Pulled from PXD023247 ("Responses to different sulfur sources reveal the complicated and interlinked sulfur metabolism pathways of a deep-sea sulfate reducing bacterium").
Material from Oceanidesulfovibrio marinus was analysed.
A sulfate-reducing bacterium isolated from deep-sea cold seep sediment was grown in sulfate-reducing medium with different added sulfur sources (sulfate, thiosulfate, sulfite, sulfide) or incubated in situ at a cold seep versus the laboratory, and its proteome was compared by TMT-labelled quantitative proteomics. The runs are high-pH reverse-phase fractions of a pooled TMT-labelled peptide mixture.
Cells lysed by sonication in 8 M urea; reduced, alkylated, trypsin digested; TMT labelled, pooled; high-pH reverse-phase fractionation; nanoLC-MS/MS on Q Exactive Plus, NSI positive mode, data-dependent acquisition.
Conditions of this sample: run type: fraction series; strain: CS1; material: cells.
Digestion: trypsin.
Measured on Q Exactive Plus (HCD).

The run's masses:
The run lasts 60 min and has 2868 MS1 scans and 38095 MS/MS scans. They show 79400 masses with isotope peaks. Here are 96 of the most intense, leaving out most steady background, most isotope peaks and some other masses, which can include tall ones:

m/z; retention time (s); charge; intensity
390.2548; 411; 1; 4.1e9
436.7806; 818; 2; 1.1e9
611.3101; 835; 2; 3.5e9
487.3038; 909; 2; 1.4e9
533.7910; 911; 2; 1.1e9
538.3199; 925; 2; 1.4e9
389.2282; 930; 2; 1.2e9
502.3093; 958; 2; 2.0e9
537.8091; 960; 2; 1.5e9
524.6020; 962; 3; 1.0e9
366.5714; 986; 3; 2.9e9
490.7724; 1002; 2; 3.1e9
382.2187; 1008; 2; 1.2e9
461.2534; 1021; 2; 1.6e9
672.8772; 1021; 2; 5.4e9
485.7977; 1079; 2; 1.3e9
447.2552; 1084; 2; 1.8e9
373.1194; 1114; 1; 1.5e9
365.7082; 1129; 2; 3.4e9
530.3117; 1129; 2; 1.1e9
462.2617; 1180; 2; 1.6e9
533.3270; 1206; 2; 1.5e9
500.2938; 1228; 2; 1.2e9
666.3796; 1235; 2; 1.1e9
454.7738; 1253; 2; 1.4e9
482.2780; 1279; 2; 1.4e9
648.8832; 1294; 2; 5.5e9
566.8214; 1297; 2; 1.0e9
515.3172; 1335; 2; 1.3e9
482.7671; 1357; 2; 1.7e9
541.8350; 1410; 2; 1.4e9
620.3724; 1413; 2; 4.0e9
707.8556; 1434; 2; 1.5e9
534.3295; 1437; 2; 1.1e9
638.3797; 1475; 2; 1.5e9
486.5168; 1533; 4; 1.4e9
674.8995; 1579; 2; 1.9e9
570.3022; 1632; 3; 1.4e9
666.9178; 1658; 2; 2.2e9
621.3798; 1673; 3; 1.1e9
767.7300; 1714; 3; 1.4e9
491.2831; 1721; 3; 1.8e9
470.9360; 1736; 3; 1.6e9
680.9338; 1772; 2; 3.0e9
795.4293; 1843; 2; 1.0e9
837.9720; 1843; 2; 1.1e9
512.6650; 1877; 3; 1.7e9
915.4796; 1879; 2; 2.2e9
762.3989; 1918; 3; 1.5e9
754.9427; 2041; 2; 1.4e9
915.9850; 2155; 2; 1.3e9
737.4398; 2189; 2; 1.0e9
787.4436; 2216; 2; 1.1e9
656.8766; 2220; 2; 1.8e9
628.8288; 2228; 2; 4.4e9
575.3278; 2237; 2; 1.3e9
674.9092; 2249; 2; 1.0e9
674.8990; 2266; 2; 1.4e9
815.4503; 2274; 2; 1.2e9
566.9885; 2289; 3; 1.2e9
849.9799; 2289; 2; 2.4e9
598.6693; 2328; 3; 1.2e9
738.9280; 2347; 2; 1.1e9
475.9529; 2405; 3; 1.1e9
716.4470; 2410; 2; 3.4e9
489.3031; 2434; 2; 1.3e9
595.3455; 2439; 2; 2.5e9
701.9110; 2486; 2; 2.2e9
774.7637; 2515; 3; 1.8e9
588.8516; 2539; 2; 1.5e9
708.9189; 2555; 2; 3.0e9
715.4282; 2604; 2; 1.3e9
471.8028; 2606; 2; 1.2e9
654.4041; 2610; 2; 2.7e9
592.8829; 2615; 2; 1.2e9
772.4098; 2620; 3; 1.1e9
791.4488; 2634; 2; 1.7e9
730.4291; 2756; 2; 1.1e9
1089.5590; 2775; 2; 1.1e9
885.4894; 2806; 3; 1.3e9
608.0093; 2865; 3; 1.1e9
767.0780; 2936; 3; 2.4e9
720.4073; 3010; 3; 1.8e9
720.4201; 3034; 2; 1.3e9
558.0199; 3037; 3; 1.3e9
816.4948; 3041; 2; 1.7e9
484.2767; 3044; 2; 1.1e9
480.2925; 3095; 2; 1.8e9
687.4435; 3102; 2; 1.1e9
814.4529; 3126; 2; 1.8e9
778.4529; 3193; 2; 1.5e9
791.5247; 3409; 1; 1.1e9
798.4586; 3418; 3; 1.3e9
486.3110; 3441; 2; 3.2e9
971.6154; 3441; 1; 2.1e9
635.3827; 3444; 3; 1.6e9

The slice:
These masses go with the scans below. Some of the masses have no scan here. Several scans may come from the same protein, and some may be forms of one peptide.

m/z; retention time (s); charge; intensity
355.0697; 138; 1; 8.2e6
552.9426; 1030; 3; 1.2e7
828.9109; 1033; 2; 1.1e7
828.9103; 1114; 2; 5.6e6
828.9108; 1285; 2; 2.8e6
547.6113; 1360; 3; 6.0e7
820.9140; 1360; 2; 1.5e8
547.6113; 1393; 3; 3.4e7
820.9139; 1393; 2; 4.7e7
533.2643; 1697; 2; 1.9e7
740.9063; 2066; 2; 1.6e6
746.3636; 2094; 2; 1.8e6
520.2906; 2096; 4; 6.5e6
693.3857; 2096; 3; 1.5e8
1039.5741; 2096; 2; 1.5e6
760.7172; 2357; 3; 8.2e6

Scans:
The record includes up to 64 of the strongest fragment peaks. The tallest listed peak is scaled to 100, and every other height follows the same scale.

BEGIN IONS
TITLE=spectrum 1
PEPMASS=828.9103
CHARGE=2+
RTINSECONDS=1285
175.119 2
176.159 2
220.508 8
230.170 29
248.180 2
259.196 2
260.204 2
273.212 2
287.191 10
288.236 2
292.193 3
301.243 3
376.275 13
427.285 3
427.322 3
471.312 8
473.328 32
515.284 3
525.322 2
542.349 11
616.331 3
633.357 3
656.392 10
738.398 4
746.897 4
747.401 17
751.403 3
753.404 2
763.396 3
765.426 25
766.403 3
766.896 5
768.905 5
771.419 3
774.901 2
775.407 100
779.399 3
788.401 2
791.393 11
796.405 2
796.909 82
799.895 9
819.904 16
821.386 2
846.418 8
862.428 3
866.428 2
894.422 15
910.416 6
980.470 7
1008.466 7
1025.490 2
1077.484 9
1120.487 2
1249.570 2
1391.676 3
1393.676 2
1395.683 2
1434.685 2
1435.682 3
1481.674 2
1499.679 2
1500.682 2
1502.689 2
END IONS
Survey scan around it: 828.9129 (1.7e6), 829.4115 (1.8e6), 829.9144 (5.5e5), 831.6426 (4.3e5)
Ion assignments:
y1	376.275
y2	473.328
y3	633.357
y4	747.401
y5	862.428
y6	1025.490
b1	287.191
b6	910.416
y3-NH3	616.331
y6-NH3	1008.466
b6-CH4SO	846.418
b8-CH4SO	1120.487
a1	259.196
p-CH4SO++	796.909
p-H2O++	819.904
intact tag	230.170
Rank 1: (tmt)-GPM(ox)TYN(deam)NC(cam)PK(tmt) [98%]
Source protein: cytochrome-c3 hydrogenase (DQK91_07030, A0A6P1ZIM3)

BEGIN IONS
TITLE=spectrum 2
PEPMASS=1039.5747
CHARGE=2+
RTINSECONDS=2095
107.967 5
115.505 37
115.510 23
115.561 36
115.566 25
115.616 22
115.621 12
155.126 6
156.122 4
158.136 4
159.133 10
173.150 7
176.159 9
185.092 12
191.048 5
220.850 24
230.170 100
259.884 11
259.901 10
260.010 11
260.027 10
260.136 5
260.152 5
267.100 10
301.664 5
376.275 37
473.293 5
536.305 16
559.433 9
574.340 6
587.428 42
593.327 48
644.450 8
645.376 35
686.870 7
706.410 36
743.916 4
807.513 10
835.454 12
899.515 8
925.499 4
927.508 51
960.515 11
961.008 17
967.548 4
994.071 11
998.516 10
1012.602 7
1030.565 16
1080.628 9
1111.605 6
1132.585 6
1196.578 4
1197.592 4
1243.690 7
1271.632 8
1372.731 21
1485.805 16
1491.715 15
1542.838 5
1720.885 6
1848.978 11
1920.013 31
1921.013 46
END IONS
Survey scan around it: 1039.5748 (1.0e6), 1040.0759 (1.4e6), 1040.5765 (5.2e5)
Ion assignments:
y1	376.275
y2	536.305
y3	593.327
y4	706.410
y5	835.454
y6	998.516
y7	1111.605
y8	1271.632
y10	1491.715
b1	587.428
b2	644.450
b3	807.513
b4	967.548
b5	1080.628
b6	1243.690
b7	1372.731
b7++	686.870
b8	1485.805
b9	1542.838
a1	559.433
p-H2O++	1030.565
intact tag	230.170
Rank 1: (tmt)-K(tmt)GYC(cam)LYELGC(cam)K(tmt) [99%]
Source protein: cytochrome-c3 hydrogenase (DQK91_07030, A0A6P1ZIM3)

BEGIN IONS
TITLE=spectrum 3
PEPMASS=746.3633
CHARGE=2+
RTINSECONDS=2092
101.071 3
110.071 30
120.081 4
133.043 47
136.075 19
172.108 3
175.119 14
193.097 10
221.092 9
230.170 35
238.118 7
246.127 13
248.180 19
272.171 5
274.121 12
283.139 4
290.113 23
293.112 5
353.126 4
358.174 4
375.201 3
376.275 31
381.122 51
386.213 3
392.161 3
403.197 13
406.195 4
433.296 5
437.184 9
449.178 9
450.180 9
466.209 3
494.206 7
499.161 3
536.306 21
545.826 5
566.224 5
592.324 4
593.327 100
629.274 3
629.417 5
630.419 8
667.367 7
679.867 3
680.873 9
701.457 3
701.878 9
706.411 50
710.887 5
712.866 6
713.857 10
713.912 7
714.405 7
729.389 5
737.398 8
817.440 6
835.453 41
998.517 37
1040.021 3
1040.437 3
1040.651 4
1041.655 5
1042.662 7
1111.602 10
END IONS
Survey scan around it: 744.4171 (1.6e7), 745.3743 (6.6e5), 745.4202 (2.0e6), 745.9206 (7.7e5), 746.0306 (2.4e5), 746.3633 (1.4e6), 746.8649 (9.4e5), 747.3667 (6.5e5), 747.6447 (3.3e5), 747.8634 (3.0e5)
Against scan 2, the neutral mass is about 586.42 Da lighter. Recurring here: that scan's y1, y2, y3, y4, y5, y6 and y7. Shifted by that mass: scan 2's b3 to 221.092 (b2 here), b4 to 381.122 (b3 here), b5 to 494.206 (b4 here).
Ion assignments:
y1	376.275
y2	536.306
y3	593.327
y4	706.411
y5	835.453
y6	998.517
y7	1111.602
b2	221.092
b3	381.122
b4	494.206
y5-H2O	817.440
a2	193.097
a3	353.126
a4	466.209
internal-C(cam)L-CO	246.127
internal-C(cam)L	274.121
internal-YE	293.112
internal-LYE	406.195
internal-YC(cam)L	437.184
internal-C(cam)LYE	566.224
imm C(cam)	133.043
imm Y	136.075
intact tag	230.170
Rank 1: GYC(cam)LYELGC(cam)K(tmt) [99%]
Source protein: cytochrome-c3 hydrogenase (DQK91_07030, A0A6P1ZIM3)

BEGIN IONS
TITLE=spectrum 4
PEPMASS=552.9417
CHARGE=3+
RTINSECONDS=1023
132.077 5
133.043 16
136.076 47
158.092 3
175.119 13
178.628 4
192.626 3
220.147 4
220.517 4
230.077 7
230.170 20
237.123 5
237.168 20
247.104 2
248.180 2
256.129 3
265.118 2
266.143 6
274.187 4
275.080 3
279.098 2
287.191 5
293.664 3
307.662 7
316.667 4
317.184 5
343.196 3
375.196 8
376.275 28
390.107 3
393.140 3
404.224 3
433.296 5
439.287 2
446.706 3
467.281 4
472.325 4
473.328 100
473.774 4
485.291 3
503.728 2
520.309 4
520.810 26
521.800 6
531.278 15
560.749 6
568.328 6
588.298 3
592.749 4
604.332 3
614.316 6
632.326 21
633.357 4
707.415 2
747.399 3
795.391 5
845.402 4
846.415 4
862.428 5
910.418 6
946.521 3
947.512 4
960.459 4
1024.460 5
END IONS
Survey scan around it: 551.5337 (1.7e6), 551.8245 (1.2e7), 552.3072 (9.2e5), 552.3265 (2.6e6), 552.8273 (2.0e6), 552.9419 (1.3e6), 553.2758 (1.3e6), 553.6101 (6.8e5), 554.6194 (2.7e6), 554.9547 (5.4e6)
Same neutral mass as scan 1, at another charge, but 4 min earlier. Shared peaks include that scan's b1, b6, y1, y2, y3, y4 and y5.
Ion assignments:
y1	376.275
y2	473.328
y2++	237.168
y3	633.357
y3++	317.184
y4	747.399
y5	862.428
b1	287.191
b3	531.278
b4	632.326
b5	795.391
b6	910.418
b7	1024.460
y5-NH3	845.402
b3-CH4SO	467.281
b4-CH4SO	568.328
b4-H2O	614.316
b6-CH4SO	846.415
b7-CH4SO	960.459
a4	604.332
internal-N(deam)N	230.077
internal-TY-CO	237.123
internal-TY	265.118
internal-NC(cam)	275.080
internal-YN(deam)	279.098
internal-N(deam)NC(cam)	390.107
internal-YN(deam)N	393.140
imm C(cam)	133.043
imm Y	136.076
intact tag	230.170
Rank 1: (tmt)-GPM(ox)TYN(deam)NC(cam)PK(tmt) [98%]
Source protein: cytochrome-c3 hydrogenase (DQK91_07030, A0A6P1ZIM3)

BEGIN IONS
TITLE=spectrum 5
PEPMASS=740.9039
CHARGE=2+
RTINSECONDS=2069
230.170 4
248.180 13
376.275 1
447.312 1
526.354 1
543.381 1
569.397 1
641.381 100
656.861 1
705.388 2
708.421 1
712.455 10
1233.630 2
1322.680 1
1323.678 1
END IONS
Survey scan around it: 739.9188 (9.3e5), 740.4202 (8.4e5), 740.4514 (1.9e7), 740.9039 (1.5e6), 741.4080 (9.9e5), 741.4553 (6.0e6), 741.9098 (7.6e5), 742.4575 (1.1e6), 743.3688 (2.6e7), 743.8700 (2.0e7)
Ion assignments:
y1	376.275
y2	447.312
y4	705.388
intact tag	230.170
Rank 1: (tmt)-APSFGSEEAK(tmt) [75%]; something else [25%]
Source protein: cytochrome-c3 hydrogenase (DQK91_07030, A0A6P1ZIM3), if the peptide is right

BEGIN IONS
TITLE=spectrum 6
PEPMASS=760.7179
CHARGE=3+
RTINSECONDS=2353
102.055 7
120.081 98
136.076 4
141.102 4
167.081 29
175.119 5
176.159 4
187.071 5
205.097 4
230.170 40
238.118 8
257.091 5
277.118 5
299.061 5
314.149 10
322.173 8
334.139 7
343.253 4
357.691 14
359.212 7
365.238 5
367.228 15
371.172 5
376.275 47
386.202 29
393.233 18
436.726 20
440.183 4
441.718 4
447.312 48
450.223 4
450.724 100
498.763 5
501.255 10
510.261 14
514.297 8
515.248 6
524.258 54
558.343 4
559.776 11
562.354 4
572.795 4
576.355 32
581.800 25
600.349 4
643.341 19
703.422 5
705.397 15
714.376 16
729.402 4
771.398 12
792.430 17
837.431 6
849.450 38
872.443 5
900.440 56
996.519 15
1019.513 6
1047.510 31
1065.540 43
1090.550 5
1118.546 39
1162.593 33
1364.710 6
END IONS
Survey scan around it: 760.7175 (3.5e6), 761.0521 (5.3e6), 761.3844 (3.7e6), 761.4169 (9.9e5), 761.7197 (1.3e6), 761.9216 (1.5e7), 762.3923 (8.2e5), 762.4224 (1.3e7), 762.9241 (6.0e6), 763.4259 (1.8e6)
Ion assignments:
y1	376.275
y2	447.312
y3	576.355
y4	705.397
y5	792.430
y6	849.450
y7	996.519
y7++	498.763
y8	1065.540
y9	1162.593
y9++	581.800
b1	367.228
b2	514.297
b3	643.341
b3++	322.173
b4	714.376
b4++	357.691
b5	771.398
b5++	386.202
b6	900.440
b6++	450.724
b7	1047.510
b7++	524.258
b8	1118.546
b8++	559.776
y3-H2O	558.343
y9-H2O++	572.795
b6-H2O++	441.718
b7-H2O++	515.248
a6	872.443
a7	1019.513
a8	1090.550
internal-PS(-h2o)	167.081
internal-GE	187.071
internal-FG	205.097
internal-APS(-h2o)	238.118
internal-FE	277.118
internal-PS(-h2o)F	314.149
internal-GEF	334.139
internal-PS(-h2o)FG	371.172
imm E	102.055
imm F	120.081
intact tag	230.170
Rank 1: (tmt)-HFEAGEFAPS(-h2o)FGSEEAK(tmt) [90%]
Source protein: cytochrome-c3 hydrogenase (DQK91_07030, A0A6P1ZIM3)

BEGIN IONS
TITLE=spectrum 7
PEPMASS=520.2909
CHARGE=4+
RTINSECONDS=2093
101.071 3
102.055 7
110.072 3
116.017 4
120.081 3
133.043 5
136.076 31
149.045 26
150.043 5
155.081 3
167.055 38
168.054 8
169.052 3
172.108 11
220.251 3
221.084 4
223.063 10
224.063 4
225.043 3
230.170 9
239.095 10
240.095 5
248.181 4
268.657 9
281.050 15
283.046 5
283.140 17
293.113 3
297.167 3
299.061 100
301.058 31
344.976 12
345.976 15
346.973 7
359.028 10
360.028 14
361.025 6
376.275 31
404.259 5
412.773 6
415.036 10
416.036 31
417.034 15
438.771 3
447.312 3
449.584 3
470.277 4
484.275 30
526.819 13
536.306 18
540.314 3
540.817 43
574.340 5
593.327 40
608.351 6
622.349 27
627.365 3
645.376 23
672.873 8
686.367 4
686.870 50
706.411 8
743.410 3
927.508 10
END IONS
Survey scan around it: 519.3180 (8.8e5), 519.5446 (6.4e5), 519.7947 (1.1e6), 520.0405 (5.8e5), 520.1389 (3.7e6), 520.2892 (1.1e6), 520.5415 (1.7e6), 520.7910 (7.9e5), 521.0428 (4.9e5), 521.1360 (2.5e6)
Same neutral mass as scan 2, in a different charge state and at about the same time. Shared peaks include scan 2's b7++, y1, y2, y3 and y4.
Ion assignments:
y1	376.275
y2	536.306
y2++	268.657
y3	593.327
y3++	297.167
y4	706.411
b3++	404.259
b4++	484.275
b5++	540.817
b6++	622.349
b7++	686.870
b8++	743.410
imm E	102.055
imm C(cam)	133.043
imm Y	136.076
intact tag	230.170
Rank 1: (tmt)-K(tmt)GYC(cam)LYELGC(cam)K(tmt) [99%]
Source protein: cytochrome-c3 hydrogenase (DQK91_07030, A0A6P1ZIM3)

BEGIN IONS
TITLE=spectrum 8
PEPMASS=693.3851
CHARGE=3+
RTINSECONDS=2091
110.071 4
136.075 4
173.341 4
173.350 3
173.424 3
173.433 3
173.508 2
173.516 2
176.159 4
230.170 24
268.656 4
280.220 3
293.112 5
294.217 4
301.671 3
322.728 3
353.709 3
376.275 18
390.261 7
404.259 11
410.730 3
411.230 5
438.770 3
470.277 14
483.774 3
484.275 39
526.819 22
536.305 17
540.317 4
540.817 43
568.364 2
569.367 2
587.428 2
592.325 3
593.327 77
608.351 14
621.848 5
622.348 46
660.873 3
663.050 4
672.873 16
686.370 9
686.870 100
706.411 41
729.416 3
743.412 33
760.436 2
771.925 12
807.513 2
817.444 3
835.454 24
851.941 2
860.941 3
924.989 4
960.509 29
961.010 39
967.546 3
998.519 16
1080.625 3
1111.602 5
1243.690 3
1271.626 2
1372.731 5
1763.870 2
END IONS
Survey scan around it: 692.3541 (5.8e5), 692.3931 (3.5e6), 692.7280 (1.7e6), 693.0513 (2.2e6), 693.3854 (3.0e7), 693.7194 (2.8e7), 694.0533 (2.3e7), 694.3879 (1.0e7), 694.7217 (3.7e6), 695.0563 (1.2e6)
Same neutral mass as scan 7, at another charge and at about the same time. Recurring here: scan 7's b6++, b7++, b8++, y1, y2, y2++, y3 and y4.
Ion assignments:
y1	376.275
y2	536.305
y2++	268.656
y3	593.327
y4	706.411
y4++	353.709
y5	835.454
y6	998.519
y7	1111.602
y8	1271.626
b1	587.428
b1++	294.217
b2++	322.728
b3	807.513
b3++	404.259
b4	967.546
b4++	484.275
b5	1080.625
b5++	540.817
b6	1243.690
b6++	622.348
b7	1372.731
b7++	686.870
b8++	743.412
b9++	771.925
b10++	851.941
y5-H2O	817.444
internal-YE	293.112
imm Y	136.075
intact tag	230.170
Rank 1: (tmt)-K(tmt)GYC(cam)LYELGC(cam)K(tmt) [99%]
Source protein: cytochrome-c3 hydrogenase (DQK91_07030, A0A6P1ZIM3)

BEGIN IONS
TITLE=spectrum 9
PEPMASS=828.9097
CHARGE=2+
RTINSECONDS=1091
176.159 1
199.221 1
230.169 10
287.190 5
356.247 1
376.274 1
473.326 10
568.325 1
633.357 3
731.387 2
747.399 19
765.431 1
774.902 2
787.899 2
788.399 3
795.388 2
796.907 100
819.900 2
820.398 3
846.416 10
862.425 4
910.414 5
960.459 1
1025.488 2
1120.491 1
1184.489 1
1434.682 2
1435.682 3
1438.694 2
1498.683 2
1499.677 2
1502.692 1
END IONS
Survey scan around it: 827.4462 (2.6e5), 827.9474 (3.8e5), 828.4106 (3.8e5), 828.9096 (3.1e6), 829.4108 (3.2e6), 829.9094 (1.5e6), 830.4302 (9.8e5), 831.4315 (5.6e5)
The same precursor as scan 1, but 3 min earlier. The peaks in common include scan 1's b1, b6, y1, y2, y3, y4, y5 and y6.
Ion assignments:
y1	376.274
y2	473.326
y3	633.357
y4	747.399
y5	862.425
y6	1025.488
b1	287.190
b5	795.388
b6	910.414
b8	1184.489
b4-CH4SO	568.325
b5-CH4SO	731.387
b6-CH4SO	846.416
b7-CH4SO	960.459
b8-CH4SO	1120.491
a2	356.247
p-CH4SO++	796.907
p-H2O++	819.900
p-NH3++	820.398
intact tag	230.169
Rank 1: (tmt)-GPM(ox)TYN(deam)NC(cam)PK(tmt) [98%]
Source protein: cytochrome-c3 hydrogenase (DQK91_07030, A0A6P1ZIM3)

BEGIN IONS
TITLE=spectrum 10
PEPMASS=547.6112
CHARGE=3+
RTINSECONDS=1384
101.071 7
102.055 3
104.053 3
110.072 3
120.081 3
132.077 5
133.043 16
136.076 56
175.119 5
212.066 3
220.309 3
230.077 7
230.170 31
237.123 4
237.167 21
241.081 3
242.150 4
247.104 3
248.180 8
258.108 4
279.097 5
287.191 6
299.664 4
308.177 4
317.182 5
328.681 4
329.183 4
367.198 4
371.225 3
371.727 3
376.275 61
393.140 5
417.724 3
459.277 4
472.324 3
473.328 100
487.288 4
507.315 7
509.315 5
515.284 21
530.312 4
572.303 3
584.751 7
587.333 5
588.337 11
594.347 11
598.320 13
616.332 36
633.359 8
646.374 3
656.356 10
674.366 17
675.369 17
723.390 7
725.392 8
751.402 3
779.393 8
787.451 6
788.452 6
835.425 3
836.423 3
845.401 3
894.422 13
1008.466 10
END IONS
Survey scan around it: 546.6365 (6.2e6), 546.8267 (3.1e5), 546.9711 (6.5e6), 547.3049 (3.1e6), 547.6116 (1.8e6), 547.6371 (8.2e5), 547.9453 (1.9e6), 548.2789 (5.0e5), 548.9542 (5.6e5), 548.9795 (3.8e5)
Compared with scan 4, this peptide measures about 15.99 Da lighter. The peaks in common include scan 4's b1, y1, y2, y2++, y3 and y3++. Shifted by that mass: scan 4's b3 to 515.284, b4 to 616.332, b5 to 779.393, b6 to 894.422, b7 to 1008.466.
Ion assignments:
y1	376.275
y2	473.328
y2++	237.167
y3	633.359
y3++	317.182
b1	287.191
b3	515.284
b4	616.332
b5	779.393
b6	894.422
b7	1008.466
y5-NH3	845.401
b4-H2O	598.320
a3	487.288
a4	588.337
a5	751.402
internal-N(deam)N	230.077
internal-YN(deam)	279.097
internal-YN(deam)N	393.140
imm M	104.053
imm C(cam)	133.043
imm Y	136.076
intact tag	230.170
Rank 1: (tmt)-GPMTYN(deam)NC(cam)PK(tmt) [95%]
Source protein: cytochrome-c3 hydrogenase (DQK91_07030, A0A6P1ZIM3)

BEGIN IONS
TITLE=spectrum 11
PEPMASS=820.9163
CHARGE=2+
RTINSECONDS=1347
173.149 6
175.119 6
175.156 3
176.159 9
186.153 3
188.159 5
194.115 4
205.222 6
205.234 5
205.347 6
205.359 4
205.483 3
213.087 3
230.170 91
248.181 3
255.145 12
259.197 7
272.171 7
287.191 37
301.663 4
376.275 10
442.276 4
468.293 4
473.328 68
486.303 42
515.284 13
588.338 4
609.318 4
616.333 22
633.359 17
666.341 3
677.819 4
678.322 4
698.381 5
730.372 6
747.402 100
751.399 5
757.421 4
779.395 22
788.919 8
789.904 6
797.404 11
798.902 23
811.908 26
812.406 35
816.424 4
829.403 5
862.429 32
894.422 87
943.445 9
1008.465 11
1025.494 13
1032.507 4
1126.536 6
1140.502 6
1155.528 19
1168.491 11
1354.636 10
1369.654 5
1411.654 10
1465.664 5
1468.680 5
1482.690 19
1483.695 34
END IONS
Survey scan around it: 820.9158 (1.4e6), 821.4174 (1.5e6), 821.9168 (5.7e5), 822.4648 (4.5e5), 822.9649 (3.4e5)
The same neutral mass as scan 10, in a different charge state. Recurring here: scan 10's b3, b4, b5, b6, b7, y1, y2 and y3.
Ion assignments:
y1	376.275
y2	473.328
y3	633.359
y4	747.402
y5	862.429
y6	1025.494
y7	1126.536
y9	1354.636
y9++	677.819
b1	287.191
b3	515.284
b4	616.333
b5	779.395
b6	894.422
b7	1008.465
b8	1168.491
y4-NH3	730.372
a1	259.197
a4	588.338
a5	751.399
a8	1140.502
p-H2O++	811.908
p-NH3++	812.406
intact tag	230.170
y9++ 13C	678.322
Rank 1: (tmt)-GPMTYN(deam)NC(cam)PK(tmt) [99%]
Source protein: cytochrome-c3 hydrogenase (DQK91_07030, A0A6P1ZIM3)

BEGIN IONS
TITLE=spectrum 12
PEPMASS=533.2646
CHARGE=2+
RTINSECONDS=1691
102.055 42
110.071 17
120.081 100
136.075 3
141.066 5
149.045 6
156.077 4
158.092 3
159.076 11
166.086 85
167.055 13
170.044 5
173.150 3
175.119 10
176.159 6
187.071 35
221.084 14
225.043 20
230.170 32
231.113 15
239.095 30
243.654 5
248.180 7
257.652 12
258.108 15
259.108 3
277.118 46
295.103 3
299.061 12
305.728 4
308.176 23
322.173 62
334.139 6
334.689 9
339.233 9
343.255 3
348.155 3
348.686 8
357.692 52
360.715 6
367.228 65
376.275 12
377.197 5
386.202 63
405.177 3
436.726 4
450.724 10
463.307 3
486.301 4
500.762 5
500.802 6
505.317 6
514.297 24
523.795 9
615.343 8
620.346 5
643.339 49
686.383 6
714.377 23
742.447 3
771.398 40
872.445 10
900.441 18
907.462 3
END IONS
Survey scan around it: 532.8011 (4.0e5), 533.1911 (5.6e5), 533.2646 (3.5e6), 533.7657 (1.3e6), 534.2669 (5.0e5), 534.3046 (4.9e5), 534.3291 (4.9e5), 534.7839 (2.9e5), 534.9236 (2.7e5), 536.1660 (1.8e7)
Compared with scan 6, this peptide measures about 1214.62 Da lighter. The peaks in common include that scan's b2, b3, b4, b4++, b5, b5++, b6 and b6++.
Ion assignments:
y1	166.086
b1	367.228
b2	514.297
b3	643.339
b4	714.377
b4++	357.692
b5	771.398
b5++	386.202
b6	900.441
b6++	450.724
y2-H2O	277.118
y3-H2O	334.139
y4-H2O	405.177
b4-H2O++	348.686
b5-H2O++	377.197
a1	339.233
a2	486.301
a3	615.343
a4	686.383
a6	872.445
internal-GE-CO	159.076
internal-GE	187.071
internal-EAG	258.108
internal-FEA	348.155
imm E	102.055
imm H	110.071
imm F	120.081
intact tag	230.170
Rank 1: (tmt)-HFEAGEF [98%]
Source protein: cytochrome-c3 hydrogenase (DQK91_07030, A0A6P1ZIM3)

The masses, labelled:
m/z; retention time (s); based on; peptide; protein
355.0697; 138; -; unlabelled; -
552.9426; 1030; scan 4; (tmt)-GPM(ox)TYN(deam)NC(cam)PK(tmt); cytochrome-c3 hydrogenase (A0A6P1ZIM3)
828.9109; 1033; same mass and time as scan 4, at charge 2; (tmt)-GPM(ox)TYN(deam)NC(cam)PK(tmt); cytochrome-c3 hydrogenase (A0A6P1ZIM3)
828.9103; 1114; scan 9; (tmt)-GPM(ox)TYN(deam)NC(cam)PK(tmt); cytochrome-c3 hydrogenase (A0A6P1ZIM3)
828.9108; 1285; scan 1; (tmt)-GPM(ox)TYN(deam)NC(cam)PK(tmt); cytochrome-c3 hydrogenase (A0A6P1ZIM3)
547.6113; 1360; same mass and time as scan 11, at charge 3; (tmt)-GPMTYN(deam)NC(cam)PK(tmt); cytochrome-c3 hydrogenase (A0A6P1ZIM3)
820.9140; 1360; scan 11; (tmt)-GPMTYN(deam)NC(cam)PK(tmt); cytochrome-c3 hydrogenase (A0A6P1ZIM3)
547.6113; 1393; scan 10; (tmt)-GPMTYN(deam)NC(cam)PK(tmt); cytochrome-c3 hydrogenase (A0A6P1ZIM3)
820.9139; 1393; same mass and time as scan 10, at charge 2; (tmt)-GPMTYN(deam)NC(cam)PK(tmt); cytochrome-c3 hydrogenase (A0A6P1ZIM3)
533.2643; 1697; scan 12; (tmt)-HFEAGEF; cytochrome-c3 hydrogenase (A0A6P1ZIM3)
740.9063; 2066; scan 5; (tmt)-APSFGSEEAK(tmt) (uncertain); cytochrome-c3 hydrogenase (A0A6P1ZIM3), if the peptide is right
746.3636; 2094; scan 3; GYC(cam)LYELGC(cam)K(tmt); cytochrome-c3 hydrogenase (A0A6P1ZIM3)
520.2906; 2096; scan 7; (tmt)-K(tmt)GYC(cam)LYELGC(cam)K(tmt); cytochrome-c3 hydrogenase (A0A6P1ZIM3)
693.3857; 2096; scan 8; (tmt)-K(tmt)GYC(cam)LYELGC(cam)K(tmt); cytochrome-c3 hydrogenase (A0A6P1ZIM3)
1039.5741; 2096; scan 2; (tmt)-K(tmt)GYC(cam)LYELGC(cam)K(tmt); cytochrome-c3 hydrogenase (A0A6P1ZIM3)
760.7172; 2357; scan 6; (tmt)-HFEAGEFAPS(-h2o)FGSEEAK(tmt); cytochrome-c3 hydrogenase (A0A6P1ZIM3)

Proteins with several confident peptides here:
- Scans 1, 2, 3, 4, 6, 7, 8, 9, 10, 11 and 12: 5 peptides of cytochrome-c3 hydrogenase (DQK91_07030, A0A6P1ZIM3). These scans cover residues 243-280 of its 314 residues. Scan 5 may belong here too.